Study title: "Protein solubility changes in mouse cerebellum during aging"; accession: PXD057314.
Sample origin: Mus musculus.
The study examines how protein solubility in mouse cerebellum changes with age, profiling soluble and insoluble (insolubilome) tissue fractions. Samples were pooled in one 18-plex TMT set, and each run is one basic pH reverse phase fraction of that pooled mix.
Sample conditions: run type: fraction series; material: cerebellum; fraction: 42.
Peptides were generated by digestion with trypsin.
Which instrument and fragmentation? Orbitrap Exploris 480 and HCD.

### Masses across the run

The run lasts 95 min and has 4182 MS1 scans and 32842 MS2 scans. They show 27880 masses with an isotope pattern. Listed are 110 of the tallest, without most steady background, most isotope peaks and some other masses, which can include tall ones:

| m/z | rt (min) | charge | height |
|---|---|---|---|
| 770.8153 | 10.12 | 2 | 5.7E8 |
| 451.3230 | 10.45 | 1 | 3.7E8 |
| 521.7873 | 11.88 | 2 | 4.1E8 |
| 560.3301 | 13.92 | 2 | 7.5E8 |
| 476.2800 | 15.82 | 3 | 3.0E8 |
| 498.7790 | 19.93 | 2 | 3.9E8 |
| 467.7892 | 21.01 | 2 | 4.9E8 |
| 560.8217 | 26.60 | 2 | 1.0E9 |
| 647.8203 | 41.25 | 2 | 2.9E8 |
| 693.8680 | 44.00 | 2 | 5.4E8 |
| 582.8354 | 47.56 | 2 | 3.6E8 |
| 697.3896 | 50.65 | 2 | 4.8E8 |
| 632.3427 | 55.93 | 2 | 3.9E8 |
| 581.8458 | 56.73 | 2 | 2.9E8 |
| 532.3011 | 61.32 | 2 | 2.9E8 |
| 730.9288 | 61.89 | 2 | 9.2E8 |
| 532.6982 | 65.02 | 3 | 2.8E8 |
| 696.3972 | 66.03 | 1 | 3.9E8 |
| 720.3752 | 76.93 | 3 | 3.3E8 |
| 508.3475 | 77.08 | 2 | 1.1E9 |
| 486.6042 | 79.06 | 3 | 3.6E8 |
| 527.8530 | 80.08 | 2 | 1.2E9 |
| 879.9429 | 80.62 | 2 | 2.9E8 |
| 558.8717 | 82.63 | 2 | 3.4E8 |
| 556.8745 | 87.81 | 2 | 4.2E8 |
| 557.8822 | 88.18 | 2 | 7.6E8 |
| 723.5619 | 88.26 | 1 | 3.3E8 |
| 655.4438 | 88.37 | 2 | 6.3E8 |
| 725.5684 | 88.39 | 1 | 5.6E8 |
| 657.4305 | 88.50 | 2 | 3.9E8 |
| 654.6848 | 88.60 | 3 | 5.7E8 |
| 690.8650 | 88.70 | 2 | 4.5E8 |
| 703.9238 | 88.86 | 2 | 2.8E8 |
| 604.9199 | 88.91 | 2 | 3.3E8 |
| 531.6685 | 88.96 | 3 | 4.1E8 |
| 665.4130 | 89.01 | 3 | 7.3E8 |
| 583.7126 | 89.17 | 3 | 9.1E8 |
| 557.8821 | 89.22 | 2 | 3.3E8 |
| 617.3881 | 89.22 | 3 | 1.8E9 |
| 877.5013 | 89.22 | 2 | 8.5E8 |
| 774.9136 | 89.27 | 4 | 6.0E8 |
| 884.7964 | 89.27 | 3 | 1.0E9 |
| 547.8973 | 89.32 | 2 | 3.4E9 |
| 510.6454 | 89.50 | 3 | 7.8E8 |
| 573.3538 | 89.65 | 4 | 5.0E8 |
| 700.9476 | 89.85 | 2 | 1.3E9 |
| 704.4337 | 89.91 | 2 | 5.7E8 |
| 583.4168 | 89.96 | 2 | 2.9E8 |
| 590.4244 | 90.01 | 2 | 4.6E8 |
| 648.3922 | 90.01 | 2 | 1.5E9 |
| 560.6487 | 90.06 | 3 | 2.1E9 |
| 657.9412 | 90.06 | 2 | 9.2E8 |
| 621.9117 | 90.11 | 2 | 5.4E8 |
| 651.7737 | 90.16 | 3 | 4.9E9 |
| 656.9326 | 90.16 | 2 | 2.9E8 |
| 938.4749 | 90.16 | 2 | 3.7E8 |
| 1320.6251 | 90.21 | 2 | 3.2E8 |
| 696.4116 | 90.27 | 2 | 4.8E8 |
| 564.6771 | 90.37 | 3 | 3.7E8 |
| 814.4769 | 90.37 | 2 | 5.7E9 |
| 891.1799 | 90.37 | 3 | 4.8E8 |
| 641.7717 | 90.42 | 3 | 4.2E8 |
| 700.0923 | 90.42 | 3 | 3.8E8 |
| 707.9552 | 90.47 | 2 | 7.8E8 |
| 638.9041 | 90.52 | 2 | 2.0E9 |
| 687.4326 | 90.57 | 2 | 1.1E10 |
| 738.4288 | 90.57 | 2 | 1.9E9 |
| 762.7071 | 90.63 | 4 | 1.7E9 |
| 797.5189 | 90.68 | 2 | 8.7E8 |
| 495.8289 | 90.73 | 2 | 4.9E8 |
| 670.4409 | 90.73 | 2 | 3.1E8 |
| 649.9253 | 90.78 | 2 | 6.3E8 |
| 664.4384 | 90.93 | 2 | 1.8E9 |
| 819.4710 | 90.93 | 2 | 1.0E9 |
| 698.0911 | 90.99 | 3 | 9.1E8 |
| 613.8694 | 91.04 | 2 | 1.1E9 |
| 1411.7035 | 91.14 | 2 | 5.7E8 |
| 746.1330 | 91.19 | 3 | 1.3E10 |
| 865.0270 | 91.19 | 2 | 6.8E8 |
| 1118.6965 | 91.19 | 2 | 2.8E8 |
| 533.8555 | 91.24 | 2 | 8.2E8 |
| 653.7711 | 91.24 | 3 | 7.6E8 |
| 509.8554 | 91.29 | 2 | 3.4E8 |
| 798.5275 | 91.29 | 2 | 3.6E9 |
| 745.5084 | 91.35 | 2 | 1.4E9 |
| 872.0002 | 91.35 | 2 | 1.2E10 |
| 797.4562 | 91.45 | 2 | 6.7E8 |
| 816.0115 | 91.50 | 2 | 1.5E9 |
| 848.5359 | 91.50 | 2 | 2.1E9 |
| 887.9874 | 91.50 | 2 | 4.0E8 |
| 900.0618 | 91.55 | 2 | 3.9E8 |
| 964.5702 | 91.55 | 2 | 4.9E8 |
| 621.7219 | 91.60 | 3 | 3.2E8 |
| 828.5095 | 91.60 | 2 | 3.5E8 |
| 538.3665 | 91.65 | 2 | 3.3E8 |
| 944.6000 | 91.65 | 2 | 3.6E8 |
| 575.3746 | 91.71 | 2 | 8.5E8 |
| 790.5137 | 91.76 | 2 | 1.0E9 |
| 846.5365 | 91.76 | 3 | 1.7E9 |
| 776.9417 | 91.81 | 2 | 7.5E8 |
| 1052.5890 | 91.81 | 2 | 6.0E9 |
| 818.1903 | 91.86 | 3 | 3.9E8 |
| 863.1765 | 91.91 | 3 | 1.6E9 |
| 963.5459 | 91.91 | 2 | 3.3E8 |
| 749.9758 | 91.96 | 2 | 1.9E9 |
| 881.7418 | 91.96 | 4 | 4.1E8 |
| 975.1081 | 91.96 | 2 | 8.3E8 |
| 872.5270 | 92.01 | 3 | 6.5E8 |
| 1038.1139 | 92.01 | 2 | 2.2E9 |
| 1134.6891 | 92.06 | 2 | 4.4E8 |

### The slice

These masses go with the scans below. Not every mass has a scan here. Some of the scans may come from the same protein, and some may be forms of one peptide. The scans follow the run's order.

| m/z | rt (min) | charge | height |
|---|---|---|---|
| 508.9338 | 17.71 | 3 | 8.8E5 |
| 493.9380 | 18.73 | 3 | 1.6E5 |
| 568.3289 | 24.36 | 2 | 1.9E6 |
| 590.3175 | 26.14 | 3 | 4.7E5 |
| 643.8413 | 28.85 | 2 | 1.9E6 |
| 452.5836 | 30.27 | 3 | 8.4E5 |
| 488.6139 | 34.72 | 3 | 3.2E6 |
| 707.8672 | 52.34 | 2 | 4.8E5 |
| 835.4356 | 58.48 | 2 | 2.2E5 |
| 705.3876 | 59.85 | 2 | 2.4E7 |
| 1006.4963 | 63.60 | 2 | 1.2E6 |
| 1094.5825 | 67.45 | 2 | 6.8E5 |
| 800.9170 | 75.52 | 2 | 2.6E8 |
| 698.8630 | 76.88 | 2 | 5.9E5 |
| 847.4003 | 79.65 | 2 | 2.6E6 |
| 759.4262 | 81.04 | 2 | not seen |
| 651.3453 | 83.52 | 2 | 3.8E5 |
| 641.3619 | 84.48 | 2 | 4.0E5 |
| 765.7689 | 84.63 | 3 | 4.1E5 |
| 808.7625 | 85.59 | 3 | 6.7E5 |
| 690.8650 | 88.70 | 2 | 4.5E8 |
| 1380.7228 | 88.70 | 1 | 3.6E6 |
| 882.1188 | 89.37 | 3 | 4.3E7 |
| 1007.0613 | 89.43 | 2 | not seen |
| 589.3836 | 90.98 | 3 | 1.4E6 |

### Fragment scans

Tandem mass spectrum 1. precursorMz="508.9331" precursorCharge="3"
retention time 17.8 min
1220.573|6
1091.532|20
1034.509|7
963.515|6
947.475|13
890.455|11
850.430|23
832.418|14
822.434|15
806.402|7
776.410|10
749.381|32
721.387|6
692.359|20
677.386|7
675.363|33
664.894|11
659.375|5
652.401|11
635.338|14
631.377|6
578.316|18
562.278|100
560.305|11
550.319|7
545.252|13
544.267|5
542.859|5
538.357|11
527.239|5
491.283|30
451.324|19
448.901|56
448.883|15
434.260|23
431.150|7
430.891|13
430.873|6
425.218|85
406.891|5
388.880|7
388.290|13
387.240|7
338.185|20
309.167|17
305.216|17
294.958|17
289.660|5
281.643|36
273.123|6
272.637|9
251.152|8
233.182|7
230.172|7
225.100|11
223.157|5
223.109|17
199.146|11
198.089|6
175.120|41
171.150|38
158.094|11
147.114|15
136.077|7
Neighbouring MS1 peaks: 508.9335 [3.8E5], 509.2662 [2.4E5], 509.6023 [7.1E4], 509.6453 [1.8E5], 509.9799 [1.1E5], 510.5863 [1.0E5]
Hits:
1. [TMTpro]-EGSGGGTLHSYR | 0.99
Identified fragments: 136.077 immonium Y, 158.094 y1-17, 175.120 y1, 223.157 LH-28 internal, 225.100 HS internal, 251.152 LH internal, 272.637 y4-18^2, 273.123 GGGT internal, 281.643 y4^2, 305.216 whole tag, 338.185 y2, 425.218 y3, 434.260 b1, 491.283 b2, 544.267 y4-18, 545.252 y4-17, 550.319 a3, 560.305 b3-18, 562.278 y4, 578.316 b3, 635.338 b4, 675.363 y5, 692.359 b5, 721.387 a6, 749.381 b6, 776.410 y6, 822.434 a7, 832.418 b7-18, 850.430 b7, 890.455 y8, 947.475 y9, 963.515 b8, 1034.509 y10, 1091.532 y11

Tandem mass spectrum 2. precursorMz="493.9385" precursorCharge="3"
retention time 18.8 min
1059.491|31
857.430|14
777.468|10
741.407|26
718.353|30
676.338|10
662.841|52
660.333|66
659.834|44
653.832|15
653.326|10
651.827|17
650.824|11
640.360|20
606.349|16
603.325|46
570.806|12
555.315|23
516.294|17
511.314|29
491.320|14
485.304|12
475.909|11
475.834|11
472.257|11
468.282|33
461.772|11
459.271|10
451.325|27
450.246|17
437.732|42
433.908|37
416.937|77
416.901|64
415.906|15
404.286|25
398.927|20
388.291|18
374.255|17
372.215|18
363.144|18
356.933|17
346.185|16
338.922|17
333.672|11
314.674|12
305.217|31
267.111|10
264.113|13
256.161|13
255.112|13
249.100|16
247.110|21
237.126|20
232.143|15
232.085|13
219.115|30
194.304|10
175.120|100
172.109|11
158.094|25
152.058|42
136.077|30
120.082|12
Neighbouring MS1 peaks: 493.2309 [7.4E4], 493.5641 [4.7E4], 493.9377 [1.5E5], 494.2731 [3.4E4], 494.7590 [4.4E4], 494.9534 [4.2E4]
Hits:
1. [TMTpro]-VSDRDSGLNGR | 0.99
Identified fragments: 158.094 y1-17, 175.120 y1, 232.143 y2, 305.217 whole tag, 346.185 y3, 404.286 b1, 437.732 y8^2, 459.271 y4, 491.320 b2, 516.294 y5, 603.325 y6, 606.349 b3, 718.353 y7, 857.430 y8-17, 1059.491 y10-17

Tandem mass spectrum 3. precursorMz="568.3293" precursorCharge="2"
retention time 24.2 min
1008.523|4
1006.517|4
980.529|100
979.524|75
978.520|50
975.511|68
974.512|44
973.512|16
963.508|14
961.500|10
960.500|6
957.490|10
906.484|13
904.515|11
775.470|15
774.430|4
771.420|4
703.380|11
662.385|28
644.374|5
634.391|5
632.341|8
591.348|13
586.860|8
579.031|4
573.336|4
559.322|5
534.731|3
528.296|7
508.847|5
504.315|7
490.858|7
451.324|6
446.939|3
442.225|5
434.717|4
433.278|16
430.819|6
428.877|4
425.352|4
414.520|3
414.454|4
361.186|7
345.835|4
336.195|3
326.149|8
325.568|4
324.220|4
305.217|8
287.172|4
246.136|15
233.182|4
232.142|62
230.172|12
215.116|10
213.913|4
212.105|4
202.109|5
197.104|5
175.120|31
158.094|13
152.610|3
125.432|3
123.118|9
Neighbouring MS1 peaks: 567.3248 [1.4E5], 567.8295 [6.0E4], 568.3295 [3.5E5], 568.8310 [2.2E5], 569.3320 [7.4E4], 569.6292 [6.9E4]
Hits:
1. [TMTpro]-QASALEGR | 0.99
Identified fragments: 158.094 y1-17, 175.120 y1, 215.116 y2-17, 232.142 y2, 305.217 whole tag, 361.186 y3, 433.278 b1, 504.315 b2, 559.322 p-18^2, 573.336 b3-18, 591.348 b3, 632.341 y6, 634.391 a4, 644.374 b4-18, 662.385 b4, 703.380 y7, 775.470 b5, 904.515 b6

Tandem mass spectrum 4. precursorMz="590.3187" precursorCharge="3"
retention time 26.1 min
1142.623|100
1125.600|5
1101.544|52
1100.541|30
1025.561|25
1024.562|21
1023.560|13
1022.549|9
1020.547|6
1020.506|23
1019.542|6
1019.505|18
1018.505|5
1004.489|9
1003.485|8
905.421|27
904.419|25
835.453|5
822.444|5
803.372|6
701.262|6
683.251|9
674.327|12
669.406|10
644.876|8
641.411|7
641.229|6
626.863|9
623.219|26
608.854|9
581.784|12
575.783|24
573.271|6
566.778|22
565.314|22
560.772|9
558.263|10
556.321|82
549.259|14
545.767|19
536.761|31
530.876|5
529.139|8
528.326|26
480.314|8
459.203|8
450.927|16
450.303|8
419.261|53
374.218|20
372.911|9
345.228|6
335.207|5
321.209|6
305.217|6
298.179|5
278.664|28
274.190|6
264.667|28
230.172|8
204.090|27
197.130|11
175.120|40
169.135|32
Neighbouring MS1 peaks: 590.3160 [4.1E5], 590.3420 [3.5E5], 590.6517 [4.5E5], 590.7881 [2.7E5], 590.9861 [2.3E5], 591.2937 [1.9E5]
Hits:
1. [TMTpro]-NHIPVTEQGDAQR | 0.99
Identified fragments: 175.120 y1, 278.664 b2^2, 298.179 PVT internal, 305.217 whole tag, 335.207 b3^2, 374.218 y3, 419.261 b1, 528.326 a2, 556.321 b2, 641.411 a3, 669.406 b3, 674.327 y6, 803.372 y7, 904.419 y8, 905.421 y8 isotope, 1003.485 y9, 1004.489 y9 isotope, 1100.541 y10

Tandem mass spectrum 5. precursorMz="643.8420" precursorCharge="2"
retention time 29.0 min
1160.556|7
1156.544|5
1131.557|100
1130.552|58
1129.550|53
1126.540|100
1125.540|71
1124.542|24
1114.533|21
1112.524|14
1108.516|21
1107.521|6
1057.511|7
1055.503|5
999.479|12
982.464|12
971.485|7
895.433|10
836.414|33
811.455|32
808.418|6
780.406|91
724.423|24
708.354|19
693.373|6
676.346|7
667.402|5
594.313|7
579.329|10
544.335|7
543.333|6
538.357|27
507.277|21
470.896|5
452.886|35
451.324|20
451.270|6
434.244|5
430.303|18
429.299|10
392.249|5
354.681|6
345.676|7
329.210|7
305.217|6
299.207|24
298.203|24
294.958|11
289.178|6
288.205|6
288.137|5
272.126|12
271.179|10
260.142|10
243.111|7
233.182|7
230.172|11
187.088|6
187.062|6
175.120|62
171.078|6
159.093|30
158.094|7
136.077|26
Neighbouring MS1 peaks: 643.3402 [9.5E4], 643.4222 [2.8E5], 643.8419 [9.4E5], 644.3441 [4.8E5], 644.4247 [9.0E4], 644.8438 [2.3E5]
Hits:
1. [TMTpro]-SDSNQYIR | 0.99
Identified fragments: 136.077 immonium Y, 158.094 y1-17, 175.120 y1, 271.179 y2-17, 288.205 y2, 305.217 whole tag, 392.249 b1, 434.244 y3-17, 451.270 y3, 507.277 b2, 579.329 y4, 594.313 b3, 676.346 y5-17, 693.373 y5, 708.354 b4, 780.406 y6, 808.418 a5, 836.414 b5, 895.433 y7, 971.485 a6, 999.479 b6

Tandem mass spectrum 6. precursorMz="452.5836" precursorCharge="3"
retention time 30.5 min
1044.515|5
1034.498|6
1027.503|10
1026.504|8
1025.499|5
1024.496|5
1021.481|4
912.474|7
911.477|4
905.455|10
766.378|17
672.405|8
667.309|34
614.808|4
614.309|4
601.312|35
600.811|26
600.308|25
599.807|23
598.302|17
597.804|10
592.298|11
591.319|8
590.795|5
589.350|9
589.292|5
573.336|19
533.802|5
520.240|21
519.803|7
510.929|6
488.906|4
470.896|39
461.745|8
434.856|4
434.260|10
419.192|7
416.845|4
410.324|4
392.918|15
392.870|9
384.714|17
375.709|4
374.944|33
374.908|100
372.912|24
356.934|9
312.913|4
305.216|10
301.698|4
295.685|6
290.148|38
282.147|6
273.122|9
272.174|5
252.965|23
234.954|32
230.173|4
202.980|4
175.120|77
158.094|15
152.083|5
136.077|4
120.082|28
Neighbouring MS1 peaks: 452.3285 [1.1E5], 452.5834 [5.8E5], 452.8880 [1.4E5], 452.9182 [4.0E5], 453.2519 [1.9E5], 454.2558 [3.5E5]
Hits:
1. [TMTpro]-ERVFTEDR | 0.99
Identified fragments: 120.082 immonium F, 158.094 y1-17, 175.120 y1, 273.122 y2-17, 290.148 y2, 295.685 b2^2, 305.216 whole tag, 419.192 y3, 434.260 b1, 461.745 y7^2, 520.240 y4, 533.802 b6^2, 573.336 b2-17, 591.319 b7^2, 667.309 y5, 672.405 b3-17, 766.378 y6, 905.455 y7-17

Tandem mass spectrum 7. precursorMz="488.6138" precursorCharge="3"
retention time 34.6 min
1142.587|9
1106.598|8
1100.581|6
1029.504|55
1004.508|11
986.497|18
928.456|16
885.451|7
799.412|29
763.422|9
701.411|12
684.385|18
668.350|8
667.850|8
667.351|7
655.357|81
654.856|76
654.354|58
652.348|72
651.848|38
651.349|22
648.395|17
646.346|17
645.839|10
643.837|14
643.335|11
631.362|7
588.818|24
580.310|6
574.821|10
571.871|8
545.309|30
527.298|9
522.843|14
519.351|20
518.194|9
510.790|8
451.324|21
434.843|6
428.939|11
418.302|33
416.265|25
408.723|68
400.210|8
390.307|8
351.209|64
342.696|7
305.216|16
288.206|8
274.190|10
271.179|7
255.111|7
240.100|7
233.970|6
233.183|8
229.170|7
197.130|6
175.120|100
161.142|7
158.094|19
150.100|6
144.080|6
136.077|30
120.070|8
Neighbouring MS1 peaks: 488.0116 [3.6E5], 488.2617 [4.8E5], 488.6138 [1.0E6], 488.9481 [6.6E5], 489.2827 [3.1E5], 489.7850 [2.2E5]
Hits:
1. [TMTpro]-LTEDREQIR | 0.99
Identified fragments: 158.094 y1-17, 175.120 y1, 271.179 y2-17, 288.206 y2, 305.216 whole tag, 342.696 y5-17^2, 351.209 y5^2, 390.307 a1, 400.210 y6-17^2, 408.723 y6^2, 416.265 y3, 418.302 b1, 519.351 b2, 527.298 y4-18, 545.309 y4, 588.818 b7^2, 648.395 b3, 684.385 y5-17, 701.411 y5, 763.422 b4, 799.412 y6-17, 928.456 y7-17, 1029.504 y8-17

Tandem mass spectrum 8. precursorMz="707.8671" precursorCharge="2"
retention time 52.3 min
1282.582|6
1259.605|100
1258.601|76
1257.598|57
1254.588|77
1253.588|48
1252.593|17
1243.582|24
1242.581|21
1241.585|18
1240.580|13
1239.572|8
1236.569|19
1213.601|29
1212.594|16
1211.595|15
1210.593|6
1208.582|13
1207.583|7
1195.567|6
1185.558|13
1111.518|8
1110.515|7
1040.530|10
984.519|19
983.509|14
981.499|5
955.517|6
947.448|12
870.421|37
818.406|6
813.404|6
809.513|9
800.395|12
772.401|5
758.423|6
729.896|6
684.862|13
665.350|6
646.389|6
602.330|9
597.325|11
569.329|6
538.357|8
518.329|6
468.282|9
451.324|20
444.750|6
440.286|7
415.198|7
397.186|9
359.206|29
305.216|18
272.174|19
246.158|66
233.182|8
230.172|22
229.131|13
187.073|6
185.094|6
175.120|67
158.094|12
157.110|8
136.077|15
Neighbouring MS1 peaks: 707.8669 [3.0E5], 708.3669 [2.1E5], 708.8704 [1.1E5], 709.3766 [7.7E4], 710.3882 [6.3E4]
Hits:
1. [TMTpro]-YEEGSLQER | 0.95
Identified fragments: 136.077 immonium Y, 157.110 y1-18, 158.094 y1-17, 175.120 y1, 305.216 whole tag, 415.198 y3-17, 440.286 a1, 468.282 b1, 569.329 a2, 597.325 b2, 800.395 y7-18, 818.406 y7, 870.421 b5, 947.448 y8, 955.517 a6, 983.509 b6

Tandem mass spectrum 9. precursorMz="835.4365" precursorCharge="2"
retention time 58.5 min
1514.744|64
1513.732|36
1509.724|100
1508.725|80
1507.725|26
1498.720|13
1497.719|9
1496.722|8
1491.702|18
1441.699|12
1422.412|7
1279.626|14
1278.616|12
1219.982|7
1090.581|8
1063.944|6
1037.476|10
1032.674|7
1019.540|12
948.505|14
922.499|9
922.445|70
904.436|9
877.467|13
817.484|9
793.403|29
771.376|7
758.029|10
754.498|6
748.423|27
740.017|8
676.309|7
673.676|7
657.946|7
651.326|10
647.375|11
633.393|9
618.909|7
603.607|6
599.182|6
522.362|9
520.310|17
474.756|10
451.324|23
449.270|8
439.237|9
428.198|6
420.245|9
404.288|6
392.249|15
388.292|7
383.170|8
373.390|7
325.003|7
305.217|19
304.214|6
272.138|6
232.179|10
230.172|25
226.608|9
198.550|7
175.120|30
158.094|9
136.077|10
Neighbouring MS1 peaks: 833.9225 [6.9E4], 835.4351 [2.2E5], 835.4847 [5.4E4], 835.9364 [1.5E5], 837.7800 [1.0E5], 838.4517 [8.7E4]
Hits:
1. [TMTpro]-SGALDEAAAYQNR | 0.99
Identified fragments: 136.077 immonium Y, 158.094 y1-17, 175.120 y1, 272.138 y2-17, 305.217 whole tag, 392.249 b1, 449.270 b2, 520.310 b3, 633.393 b4, 651.326 y5, 748.423 b5, 793.403 y7, 877.467 b6, 904.436 y8-18, 922.445 y8, 948.505 b7, 1019.540 b8, 1037.476 y9, 1090.581 b9, 1278.616 y12, 1279.626 y12 isotope

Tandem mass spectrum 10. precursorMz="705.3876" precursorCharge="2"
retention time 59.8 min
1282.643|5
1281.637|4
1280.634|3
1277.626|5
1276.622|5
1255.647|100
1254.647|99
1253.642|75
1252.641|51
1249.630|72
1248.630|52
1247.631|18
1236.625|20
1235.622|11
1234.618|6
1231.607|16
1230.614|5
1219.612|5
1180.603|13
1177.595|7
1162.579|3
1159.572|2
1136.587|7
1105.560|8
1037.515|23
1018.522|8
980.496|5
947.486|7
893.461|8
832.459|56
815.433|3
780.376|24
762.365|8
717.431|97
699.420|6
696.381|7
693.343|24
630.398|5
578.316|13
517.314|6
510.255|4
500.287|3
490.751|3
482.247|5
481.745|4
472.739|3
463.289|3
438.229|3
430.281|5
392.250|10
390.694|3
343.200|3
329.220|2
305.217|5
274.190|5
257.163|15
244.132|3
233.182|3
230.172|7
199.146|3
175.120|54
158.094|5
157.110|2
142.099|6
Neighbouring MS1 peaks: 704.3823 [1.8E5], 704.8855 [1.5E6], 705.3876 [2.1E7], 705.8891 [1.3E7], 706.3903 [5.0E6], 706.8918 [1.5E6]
Hits:
1. [TMTpro]-SADDSLSGVVR | 0.99
Identified fragments: 157.110 y1-18, 158.094 y1-17, 175.120 y1, 244.132 SGV internal, 257.163 y2-17, 274.190 y2, 305.217 whole tag, 343.200 SGVV internal, 392.250 b1, 430.281 y4, 463.289 b2, 500.287 y5-17, 517.314 y5, 578.316 b3, 630.398 y6, 693.343 b4, 696.381 p-18^2, 699.420 y7-18, 717.431 y7, 762.365 b5-18, 780.376 b5, 815.433 y8-17, 832.459 y8, 893.461 b6, 947.486 y9, 980.496 b7, 1018.522 y10, 1037.515 b8, 1136.587 b9

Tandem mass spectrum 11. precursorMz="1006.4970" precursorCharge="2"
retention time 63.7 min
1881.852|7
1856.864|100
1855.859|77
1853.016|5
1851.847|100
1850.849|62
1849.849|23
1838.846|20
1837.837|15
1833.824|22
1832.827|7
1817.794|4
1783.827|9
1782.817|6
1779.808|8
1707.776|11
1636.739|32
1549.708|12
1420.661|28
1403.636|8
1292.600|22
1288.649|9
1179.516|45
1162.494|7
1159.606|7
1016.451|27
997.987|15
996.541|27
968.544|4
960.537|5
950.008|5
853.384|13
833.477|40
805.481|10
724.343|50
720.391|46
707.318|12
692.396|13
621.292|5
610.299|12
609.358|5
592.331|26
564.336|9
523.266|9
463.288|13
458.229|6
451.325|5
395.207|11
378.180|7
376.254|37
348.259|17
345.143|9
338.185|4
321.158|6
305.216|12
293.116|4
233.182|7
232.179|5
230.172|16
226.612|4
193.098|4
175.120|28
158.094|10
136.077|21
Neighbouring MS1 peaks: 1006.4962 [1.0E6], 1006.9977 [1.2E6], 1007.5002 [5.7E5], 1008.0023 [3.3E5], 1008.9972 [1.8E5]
Hits:
1. [TMTpro]-ASEQIYYENSQGYR | 0.99
Identified fragments: 136.077 immonium Y, 158.094 y1-17, 175.120 y1, 293.116 YE internal, 305.216 whole tag, 321.158 y2-17, 338.185 y2, 345.143 SEQ internal, 348.259 a1, 376.254 b1, 378.180 y3-17, 395.207 y3, 458.229 SEQI internal, 463.288 b2, 523.266 y4, 564.336 a3, 592.331 b3, 610.299 y5, 692.396 a4, 707.318 y6-17, 720.391 b4, 724.343 y6, 805.481 a5, 833.477 b5, 853.384 y7, 968.544 a6, 996.541 b6, 997.987 p-17^2, 1016.451 y8, 1159.606 b7, 1162.494 y9-17, 1179.516 y9, 1288.649 b8, 1292.600 y10, 1403.636 y11-17, 1420.661 y11, 1549.708 y12, 1636.739 y13

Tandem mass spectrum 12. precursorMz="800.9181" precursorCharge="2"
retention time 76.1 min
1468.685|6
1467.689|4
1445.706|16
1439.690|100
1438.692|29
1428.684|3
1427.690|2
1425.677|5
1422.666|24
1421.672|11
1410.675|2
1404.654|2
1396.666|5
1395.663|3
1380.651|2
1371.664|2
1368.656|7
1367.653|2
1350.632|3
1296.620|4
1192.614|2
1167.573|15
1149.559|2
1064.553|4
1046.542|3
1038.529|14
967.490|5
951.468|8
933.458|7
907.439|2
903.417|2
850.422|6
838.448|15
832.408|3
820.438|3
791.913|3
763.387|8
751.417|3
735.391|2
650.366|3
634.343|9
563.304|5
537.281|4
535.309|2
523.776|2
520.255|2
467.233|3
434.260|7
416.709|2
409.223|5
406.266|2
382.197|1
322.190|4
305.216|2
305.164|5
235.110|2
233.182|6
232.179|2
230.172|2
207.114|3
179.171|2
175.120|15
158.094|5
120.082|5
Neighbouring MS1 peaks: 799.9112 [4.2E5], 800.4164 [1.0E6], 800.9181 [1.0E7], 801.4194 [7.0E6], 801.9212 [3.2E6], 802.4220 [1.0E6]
Hits:
1. [TMTpro]-EEAESTLQSFR | 0.99
Identified fragments: 120.082 immonium F, 158.094 y1-17, 175.120 y1, 305.164 y2-17, 305.216 whole tag, 322.190 y2, 406.266 a1, 409.223 y3, 434.260 b1, 520.255 y4-17, 535.309 a2, 537.281 y4, 563.304 b2, 634.343 b3, 650.366 y5, 735.391 a4, 751.417 y6, 763.387 b4, 791.913 p-18^2, 820.438 y7-18, 832.408 b5-18, 838.448 y7, 850.422 b5, 933.458 b6-18, 951.468 b6, 967.490 y8, 1038.529 y9, 1046.542 b7-18, 1064.553 b7, 1149.559 y10-18, 1167.573 y10, 1192.614 b8

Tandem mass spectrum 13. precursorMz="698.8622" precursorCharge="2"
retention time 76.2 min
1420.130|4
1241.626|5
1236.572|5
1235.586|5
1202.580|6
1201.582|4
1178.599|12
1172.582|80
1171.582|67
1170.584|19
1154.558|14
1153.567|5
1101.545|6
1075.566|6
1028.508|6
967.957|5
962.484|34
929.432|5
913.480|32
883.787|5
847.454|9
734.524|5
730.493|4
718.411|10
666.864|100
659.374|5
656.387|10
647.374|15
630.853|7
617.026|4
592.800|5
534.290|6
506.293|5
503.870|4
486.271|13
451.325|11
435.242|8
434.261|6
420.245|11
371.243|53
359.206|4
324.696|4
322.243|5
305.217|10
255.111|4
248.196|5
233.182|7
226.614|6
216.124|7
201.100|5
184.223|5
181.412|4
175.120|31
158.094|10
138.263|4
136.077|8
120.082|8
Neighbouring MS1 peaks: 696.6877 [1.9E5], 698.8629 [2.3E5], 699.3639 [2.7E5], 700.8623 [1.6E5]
Hits:
1. [TMTpro]-DNLAEDIM[Oxidation]R | 0.99
Identified fragments: 158.094 y1-17, 175.120 y1, 305.217 whole tag, 371.243 y3-64, 420.245 b1, 435.242 y3, 486.271 y4-64, 506.293 a2, 534.290 b2, 647.374 b3, 666.864 p-64^2, 718.411 b4, 847.454 b5, 913.480 y8-64, 962.484 b6, 1075.566 b7

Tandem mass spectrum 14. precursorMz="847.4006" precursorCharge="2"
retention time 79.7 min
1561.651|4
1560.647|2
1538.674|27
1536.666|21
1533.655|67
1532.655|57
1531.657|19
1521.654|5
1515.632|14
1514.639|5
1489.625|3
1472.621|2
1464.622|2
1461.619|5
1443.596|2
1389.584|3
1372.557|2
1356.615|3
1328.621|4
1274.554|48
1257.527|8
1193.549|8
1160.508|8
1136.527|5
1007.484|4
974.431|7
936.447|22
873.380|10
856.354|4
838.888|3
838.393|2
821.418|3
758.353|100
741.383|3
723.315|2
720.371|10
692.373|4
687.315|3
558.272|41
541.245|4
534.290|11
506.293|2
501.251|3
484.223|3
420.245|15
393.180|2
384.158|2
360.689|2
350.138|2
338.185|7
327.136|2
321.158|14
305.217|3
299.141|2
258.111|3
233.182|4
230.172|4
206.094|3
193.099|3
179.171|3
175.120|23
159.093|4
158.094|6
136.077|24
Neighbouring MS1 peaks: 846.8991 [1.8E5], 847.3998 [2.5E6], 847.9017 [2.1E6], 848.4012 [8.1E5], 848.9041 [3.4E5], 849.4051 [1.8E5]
Hits:
1. [TMTpro]-DNWTDAEGYYR | 0.99
Identified fragments: 136.077 immonium Y, 158.094 y1-17, 159.093 immonium W, 175.120 y1, 258.111 AEG internal, 299.141 YY-28 internal, 305.217 whole tag, 321.158 y2-17, 327.136 YY internal, 338.185 y2, 350.138 EGY internal, 384.158 GYY internal, 420.245 b1, 484.223 y3-17, 501.251 y3, 506.293 a2, 534.290 b2, 541.245 y4-17, 558.272 y4, 687.315 y5, 692.373 a3, 720.371 b3, 758.353 y6, 821.418 b4, 838.393 p-18^2, 838.888 p-17^2, 856.354 y7-17, 873.380 y7, 936.447 b5, 974.431 y8, 1007.484 b6, 1136.527 b7, 1160.508 y9, 1193.549 b8, 1257.527 y10-17, 1274.554 y10, 1328.621 a9, 1356.615 b9

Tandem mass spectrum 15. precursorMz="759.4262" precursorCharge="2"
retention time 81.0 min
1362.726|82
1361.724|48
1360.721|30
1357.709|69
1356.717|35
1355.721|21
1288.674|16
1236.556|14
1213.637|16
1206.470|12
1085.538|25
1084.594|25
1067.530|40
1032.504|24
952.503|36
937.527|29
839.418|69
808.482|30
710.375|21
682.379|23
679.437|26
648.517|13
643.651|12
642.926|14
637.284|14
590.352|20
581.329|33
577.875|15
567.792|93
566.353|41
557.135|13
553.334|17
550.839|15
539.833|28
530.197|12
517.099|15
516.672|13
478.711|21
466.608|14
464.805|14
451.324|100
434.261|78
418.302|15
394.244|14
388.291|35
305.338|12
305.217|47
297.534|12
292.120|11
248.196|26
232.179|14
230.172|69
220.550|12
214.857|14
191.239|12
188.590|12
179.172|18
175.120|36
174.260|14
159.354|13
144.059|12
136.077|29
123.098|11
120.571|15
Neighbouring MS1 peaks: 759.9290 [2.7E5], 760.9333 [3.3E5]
Hits:
1. [TMTpro]-EFEEIDK[TMTpro] | 0.99
Identified fragments: 305.217 whole tag, 434.261 b1, 451.324 y1, 553.334 a2, 566.353 y2, 581.329 b2, 679.437 y3, 682.379 a3, 710.375 b3, 808.482 y4, 839.418 b4, 937.527 y5, 952.503 b5, 1067.530 b6, 1084.594 y6

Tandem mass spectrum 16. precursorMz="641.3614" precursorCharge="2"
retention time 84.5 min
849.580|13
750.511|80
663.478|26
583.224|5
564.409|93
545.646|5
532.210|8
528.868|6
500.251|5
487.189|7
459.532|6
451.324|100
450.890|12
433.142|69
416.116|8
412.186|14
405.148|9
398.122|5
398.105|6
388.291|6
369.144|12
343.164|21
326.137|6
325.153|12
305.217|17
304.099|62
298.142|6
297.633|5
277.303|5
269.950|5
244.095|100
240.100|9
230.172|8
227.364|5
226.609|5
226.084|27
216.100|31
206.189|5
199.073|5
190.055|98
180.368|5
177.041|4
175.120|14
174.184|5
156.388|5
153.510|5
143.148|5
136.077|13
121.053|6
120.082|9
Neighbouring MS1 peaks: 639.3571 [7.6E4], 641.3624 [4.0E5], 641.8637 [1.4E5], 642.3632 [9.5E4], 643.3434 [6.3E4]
Hits:
1. [Acetyl]-M[Oxidation]NEVSVIK[TMTpro] | 0.99
Identified fragments: 190.055 b1, 216.100 NE-28 internal, 226.084 NE-18 internal, 240.100 b2-64, 244.095 NE internal, 304.099 b2, 305.217 whole tag, 325.153 NEV-18 internal, 343.164 NEV internal, 369.144 b3-64, 405.148 a3, 416.116 b3-17, 433.142 b3, 451.324 y1, 532.210 b4, 564.409 y2, 663.478 y3, 750.511 y4, 849.580 y5

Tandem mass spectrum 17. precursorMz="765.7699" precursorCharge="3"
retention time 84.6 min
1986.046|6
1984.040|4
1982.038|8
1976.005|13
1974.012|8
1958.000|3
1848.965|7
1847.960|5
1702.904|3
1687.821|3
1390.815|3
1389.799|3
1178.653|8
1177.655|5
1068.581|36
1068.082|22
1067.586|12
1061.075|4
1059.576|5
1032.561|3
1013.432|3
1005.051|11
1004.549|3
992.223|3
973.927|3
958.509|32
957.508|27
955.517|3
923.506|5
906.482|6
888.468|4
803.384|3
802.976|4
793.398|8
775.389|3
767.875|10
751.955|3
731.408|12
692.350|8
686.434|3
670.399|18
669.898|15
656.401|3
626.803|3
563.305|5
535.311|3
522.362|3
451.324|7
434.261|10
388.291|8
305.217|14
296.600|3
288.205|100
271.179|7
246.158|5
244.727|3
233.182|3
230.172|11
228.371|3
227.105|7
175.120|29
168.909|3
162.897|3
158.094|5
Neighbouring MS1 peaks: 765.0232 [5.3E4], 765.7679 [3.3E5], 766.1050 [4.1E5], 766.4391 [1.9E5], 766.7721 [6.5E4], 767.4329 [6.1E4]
Hits:
1. [TMTpro]-EEETLK[TMTpro]PESQLDLR | 0.99
Identified fragments: 158.094 y1-17, 175.120 y1, 227.105 PE internal, 271.179 y2-17, 288.205 y2, 305.217 whole tag, 434.261 b1, 535.311 a2, 563.305 b2, 669.898 b6^2, 670.399 b6^2 isotope, 692.350 b3, 731.408 y6, 751.955 y10^2, 775.389 b4-18, 793.398 b4, 888.468 b5-18, 906.482 b5, 957.508 y8, 958.509 y8 isotope, 1004.549 b12^2

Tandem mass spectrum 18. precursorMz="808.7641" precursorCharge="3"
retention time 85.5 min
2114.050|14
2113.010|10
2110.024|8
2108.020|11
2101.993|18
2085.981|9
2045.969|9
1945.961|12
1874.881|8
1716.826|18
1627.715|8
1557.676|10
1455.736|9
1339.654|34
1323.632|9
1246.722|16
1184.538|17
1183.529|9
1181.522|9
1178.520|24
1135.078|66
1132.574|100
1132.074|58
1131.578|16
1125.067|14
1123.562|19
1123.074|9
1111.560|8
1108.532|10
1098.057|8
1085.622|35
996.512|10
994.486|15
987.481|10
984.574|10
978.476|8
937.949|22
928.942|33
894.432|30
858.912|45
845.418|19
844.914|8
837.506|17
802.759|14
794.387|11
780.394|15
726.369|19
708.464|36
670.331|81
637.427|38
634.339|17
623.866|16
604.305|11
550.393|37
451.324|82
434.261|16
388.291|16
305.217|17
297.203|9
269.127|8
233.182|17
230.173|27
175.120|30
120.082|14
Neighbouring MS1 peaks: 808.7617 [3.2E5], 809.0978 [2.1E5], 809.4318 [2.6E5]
Hits:
1. [TMTpro]-EYERENVDTFEASVK[TMTpro] | 0.99
Identified fragments: 120.082 immonium F, 305.217 whole tag, 434.261 b1, 451.324 y1, 550.393 y2, 604.305 b7-17^2, 637.427 y3, 670.331 b8^2, 708.464 y4, 726.369 b3, 794.387 b10^2, 802.759 p-18^3, 837.506 y5, 858.912 b11^2, 894.432 b12^2, 928.942 b13-18^2, 937.949 b13^2, 978.476 b14-18^2, 984.574 y6, 987.481 b14^2, 994.486 b5-17, 1085.622 y7, 1108.532 b6-17, 1339.654 b8, 1716.826 b11, 1874.881 b13

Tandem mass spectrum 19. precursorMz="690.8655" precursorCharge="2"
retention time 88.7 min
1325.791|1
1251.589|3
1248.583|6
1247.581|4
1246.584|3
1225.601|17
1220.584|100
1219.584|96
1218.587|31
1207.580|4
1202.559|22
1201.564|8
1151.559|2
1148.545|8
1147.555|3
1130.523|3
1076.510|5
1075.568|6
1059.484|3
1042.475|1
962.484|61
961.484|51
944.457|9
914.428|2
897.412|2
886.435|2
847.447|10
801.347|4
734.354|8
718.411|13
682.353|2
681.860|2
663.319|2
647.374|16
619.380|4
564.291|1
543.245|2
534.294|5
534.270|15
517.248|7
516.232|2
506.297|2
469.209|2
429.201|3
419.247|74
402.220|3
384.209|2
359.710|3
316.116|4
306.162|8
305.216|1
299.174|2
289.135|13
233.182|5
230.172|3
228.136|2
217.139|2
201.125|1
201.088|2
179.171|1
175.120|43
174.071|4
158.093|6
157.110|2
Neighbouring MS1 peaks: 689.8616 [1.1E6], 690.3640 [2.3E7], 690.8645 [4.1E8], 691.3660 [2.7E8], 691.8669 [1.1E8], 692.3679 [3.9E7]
Relative to scan 13, the neutral mass is about 15.99 Da lighter. The peaks in common include scan 13's b3, b4, b6, b7 and y1. Moved by the same mass: scan 13's y3 to 419.247.
Hits:
1. [TMTpro]-DNLAEDIMR | 0.99
Identified fragments: 157.110 y1-18, 158.093 y1-17, 175.120 y1, 201.088 AE internal, 228.136 NL internal, 289.135 y2-17, 299.174 NLA internal, 305.216 whole tag, 306.162 y2, 316.116 AED internal, 402.220 y3-17, 419.247 y3, 429.201 LAED internal, 506.297 a2, 517.248 y4-17, 534.270 y4, 619.380 a3, 647.374 b3, 663.319 y5, 681.860 p-18^2, 682.353 p-17^2, 718.411 b4, 734.354 y6, 961.484 y8, 962.484 b6, 1075.568 b7

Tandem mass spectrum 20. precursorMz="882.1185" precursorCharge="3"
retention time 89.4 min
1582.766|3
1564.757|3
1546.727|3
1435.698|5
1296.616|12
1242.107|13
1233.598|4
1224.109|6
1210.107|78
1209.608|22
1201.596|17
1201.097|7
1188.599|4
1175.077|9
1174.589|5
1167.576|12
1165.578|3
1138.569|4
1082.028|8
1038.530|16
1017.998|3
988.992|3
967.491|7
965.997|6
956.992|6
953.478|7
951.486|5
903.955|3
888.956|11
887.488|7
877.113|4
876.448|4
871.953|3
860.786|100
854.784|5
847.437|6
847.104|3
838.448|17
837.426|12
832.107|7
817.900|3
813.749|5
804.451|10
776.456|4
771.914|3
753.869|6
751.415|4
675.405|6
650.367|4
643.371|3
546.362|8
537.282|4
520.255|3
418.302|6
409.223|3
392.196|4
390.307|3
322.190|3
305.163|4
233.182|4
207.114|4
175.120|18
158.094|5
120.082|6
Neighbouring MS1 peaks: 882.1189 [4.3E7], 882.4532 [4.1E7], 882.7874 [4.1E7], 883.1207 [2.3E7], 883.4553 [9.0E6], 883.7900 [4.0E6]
Against scan 12, this peptide measures about 1043.51 Da heavier. Shared peaks include that scan's y3, y4, y5, y6, y7, y8, y9 and y10.
Hits:
1. [TMTpro]-LQEEM[Oxidation]LQREEAESTLQSFR | 0.99
Identified fragments: 120.082 immonium F, 158.094 y1-17, 175.120 y1, 305.163 y2-17, 322.190 y2, 390.307 a1, 392.196 y3-17, 409.223 y3, 418.302 b1, 520.255 y4-17, 537.282 y4, 546.362 b2, 650.367 y5, 675.405 b3, 751.415 y6, 776.456 a4, 804.451 b4, 838.448 y7, 847.437 y14^2, 860.786 p-64^3, 876.448 p-17^3, 887.488 b5-64, 903.955 b12^2, 951.486 b5, 967.491 y8, 988.992 b14-18^2, 1038.530 y9, 1167.576 y10, 1296.616 y11, 1435.698 y12-17

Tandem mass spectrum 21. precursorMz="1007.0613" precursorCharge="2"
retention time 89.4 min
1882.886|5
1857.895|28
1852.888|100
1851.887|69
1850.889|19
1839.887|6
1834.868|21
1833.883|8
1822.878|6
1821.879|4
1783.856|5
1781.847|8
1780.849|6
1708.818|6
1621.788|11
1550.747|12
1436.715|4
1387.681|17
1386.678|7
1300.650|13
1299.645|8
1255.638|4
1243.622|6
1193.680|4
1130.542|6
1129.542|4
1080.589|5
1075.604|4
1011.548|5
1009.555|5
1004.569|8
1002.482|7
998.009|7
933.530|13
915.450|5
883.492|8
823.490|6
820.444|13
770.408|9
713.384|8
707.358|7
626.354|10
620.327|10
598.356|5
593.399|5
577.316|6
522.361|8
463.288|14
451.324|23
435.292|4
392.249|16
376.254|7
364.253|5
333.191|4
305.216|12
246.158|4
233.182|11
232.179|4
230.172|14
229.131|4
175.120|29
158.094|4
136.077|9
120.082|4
Hits:
1. [TMTpro]-AEDSLLAADETAAK[TMTpro] | 0.99
Identified fragments: 305.216 whole tag, 376.254 b1, 451.324 y1, 522.361 y2, 593.399 y3, 620.327 b3, 707.358 b4, 820.444 b5, 823.490 y5, 933.530 b6, 1004.569 b7, 1009.555 y7, 1075.604 b8, 1080.589 y8, 1193.680 y9

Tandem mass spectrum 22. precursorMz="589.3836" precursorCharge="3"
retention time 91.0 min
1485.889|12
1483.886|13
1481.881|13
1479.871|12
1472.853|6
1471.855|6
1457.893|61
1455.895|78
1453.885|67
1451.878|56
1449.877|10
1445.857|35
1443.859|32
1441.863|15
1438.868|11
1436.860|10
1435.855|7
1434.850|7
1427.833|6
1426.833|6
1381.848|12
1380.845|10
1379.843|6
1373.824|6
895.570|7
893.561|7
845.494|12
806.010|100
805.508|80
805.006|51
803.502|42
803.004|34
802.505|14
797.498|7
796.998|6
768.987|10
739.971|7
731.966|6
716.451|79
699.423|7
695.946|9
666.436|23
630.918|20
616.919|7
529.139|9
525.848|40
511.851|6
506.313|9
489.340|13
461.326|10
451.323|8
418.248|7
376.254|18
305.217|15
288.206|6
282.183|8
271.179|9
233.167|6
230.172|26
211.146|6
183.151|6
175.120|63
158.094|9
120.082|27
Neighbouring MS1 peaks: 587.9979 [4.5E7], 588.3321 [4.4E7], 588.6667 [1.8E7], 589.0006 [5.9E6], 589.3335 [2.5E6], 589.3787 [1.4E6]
Hits:
1. [TMTpro]-ALK[TMTpro]EPLAFLR | 0.99
Identified fragments: 120.082 immonium F, 158.094 y1-17, 175.120 y1, 271.179 y2-17, 282.183 PLA internal, 288.206 y2, 305.217 whole tag, 376.254 b1, 418.248 y3-17, 461.326 b3^2, 489.340 b2, 506.313 y4, 525.848 b4^2, 630.918 b6^2, 666.436 b7^2, 695.946 y9^2, 699.423 y6-17, 716.451 y6, 739.971 b8^2, 845.494 y7

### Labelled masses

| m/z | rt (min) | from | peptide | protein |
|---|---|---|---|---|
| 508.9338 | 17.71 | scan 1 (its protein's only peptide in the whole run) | [TMTpro]-EGSGGGTLHSYR | Sipa1 (rests on one peptide) |
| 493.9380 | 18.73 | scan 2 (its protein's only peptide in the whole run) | [TMTpro]-VSDRDSGLNGR | Pcdh19 (rests on one peptide) |
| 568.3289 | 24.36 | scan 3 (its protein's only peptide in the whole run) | [TMTpro]-QASALEGR | Dis3 (rests on one peptide) |
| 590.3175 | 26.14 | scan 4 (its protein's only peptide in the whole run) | [TMTpro]-NHIPVTEQGDAQR | Gemin6 (rests on one peptide) |
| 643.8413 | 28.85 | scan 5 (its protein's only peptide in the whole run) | [TMTpro]-SDSNQYIR | Evi5 (rests on one peptide) |
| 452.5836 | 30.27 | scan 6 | [TMTpro]-ERVFTEDR | Akt2 |
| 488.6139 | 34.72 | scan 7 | [TMTpro]-LTEDREQIR | Antxr1 |
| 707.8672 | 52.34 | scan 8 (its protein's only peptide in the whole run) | [TMTpro]-YEEGSLQER | Tgm5 (rests on one peptide) |
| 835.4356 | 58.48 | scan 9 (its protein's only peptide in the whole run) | [TMTpro]-SGALDEAAAYQNR | Ar (rests on one peptide) |
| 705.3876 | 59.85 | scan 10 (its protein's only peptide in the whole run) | [TMTpro]-SADDSLSGVVR | Llgl1 (rests on one peptide) |
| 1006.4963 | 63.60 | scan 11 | [TMTpro]-ASEQIYYENSQGYR | Antxr1 |
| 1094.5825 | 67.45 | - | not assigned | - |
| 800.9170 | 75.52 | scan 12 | [TMTpro]-EEAESTLQSFR | Vim |
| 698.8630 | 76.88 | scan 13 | [TMTpro]-DNLAEDIM[Oxidation]R | Vim |
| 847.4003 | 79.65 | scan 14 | [TMTpro]-DNWTDAEGYYR | Prp4k |
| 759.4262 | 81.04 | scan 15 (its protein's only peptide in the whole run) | [TMTpro]-EFEEIDK[TMTpro] | Ptpn1 (rests on one peptide) |
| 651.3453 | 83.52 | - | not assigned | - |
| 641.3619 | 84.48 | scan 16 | [Acetyl]-M[Oxidation]NEVSVIK[TMTpro] | Akt2 |
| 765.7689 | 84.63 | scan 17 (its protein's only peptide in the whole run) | [TMTpro]-EEETLK[TMTpro]PESQLDLR | Parp2 (rests on one peptide) |
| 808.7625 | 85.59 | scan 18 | [TMTpro]-EYERENVDTFEASVK[TMTpro] | Prp4k |
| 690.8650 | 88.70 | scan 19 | [TMTpro]-DNLAEDIMR | Vim |
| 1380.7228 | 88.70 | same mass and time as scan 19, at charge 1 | [TMTpro]-DNLAEDIMR | Vim |
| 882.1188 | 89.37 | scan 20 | [TMTpro]-LQEEM[Oxidation]LQREEAESTLQSFR | Vim |
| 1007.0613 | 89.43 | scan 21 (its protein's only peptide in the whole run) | [TMTpro]-AEDSLLAADETAAK[TMTpro] | Tpm1 (rests on one peptide) |
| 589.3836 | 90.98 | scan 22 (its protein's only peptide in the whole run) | [TMTpro]-ALK[TMTpro]EPLAFLR | Synpr (rests on one peptide) |

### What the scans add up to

- Scans 6 and 16: 2 peptides of RAC-beta serine/threonine-protein kinase (Akt2, Q60823). These scans cover residues 1-8 and 244-251 of its 481 residues.
- Scans 7 and 11: 2 peptides of Anthrax toxin receptor 1 (Antxr1, Q9CZ52). These scans cover residues 93-101 and 125-138 of its 562 residues.
- Scans 12, 13, 19 and 20: 3 peptides of Vimentin (Vim, P20152). These scans cover residues 176-184 and 189-207 of its 466 residues.
- Scans 14 and 18: 2 peptides of Serine/threonine-protein kinase PRP4 homolog (Prp4k, Q61136). These scans cover residues 594-608 and 666-676 of its 1007 residues.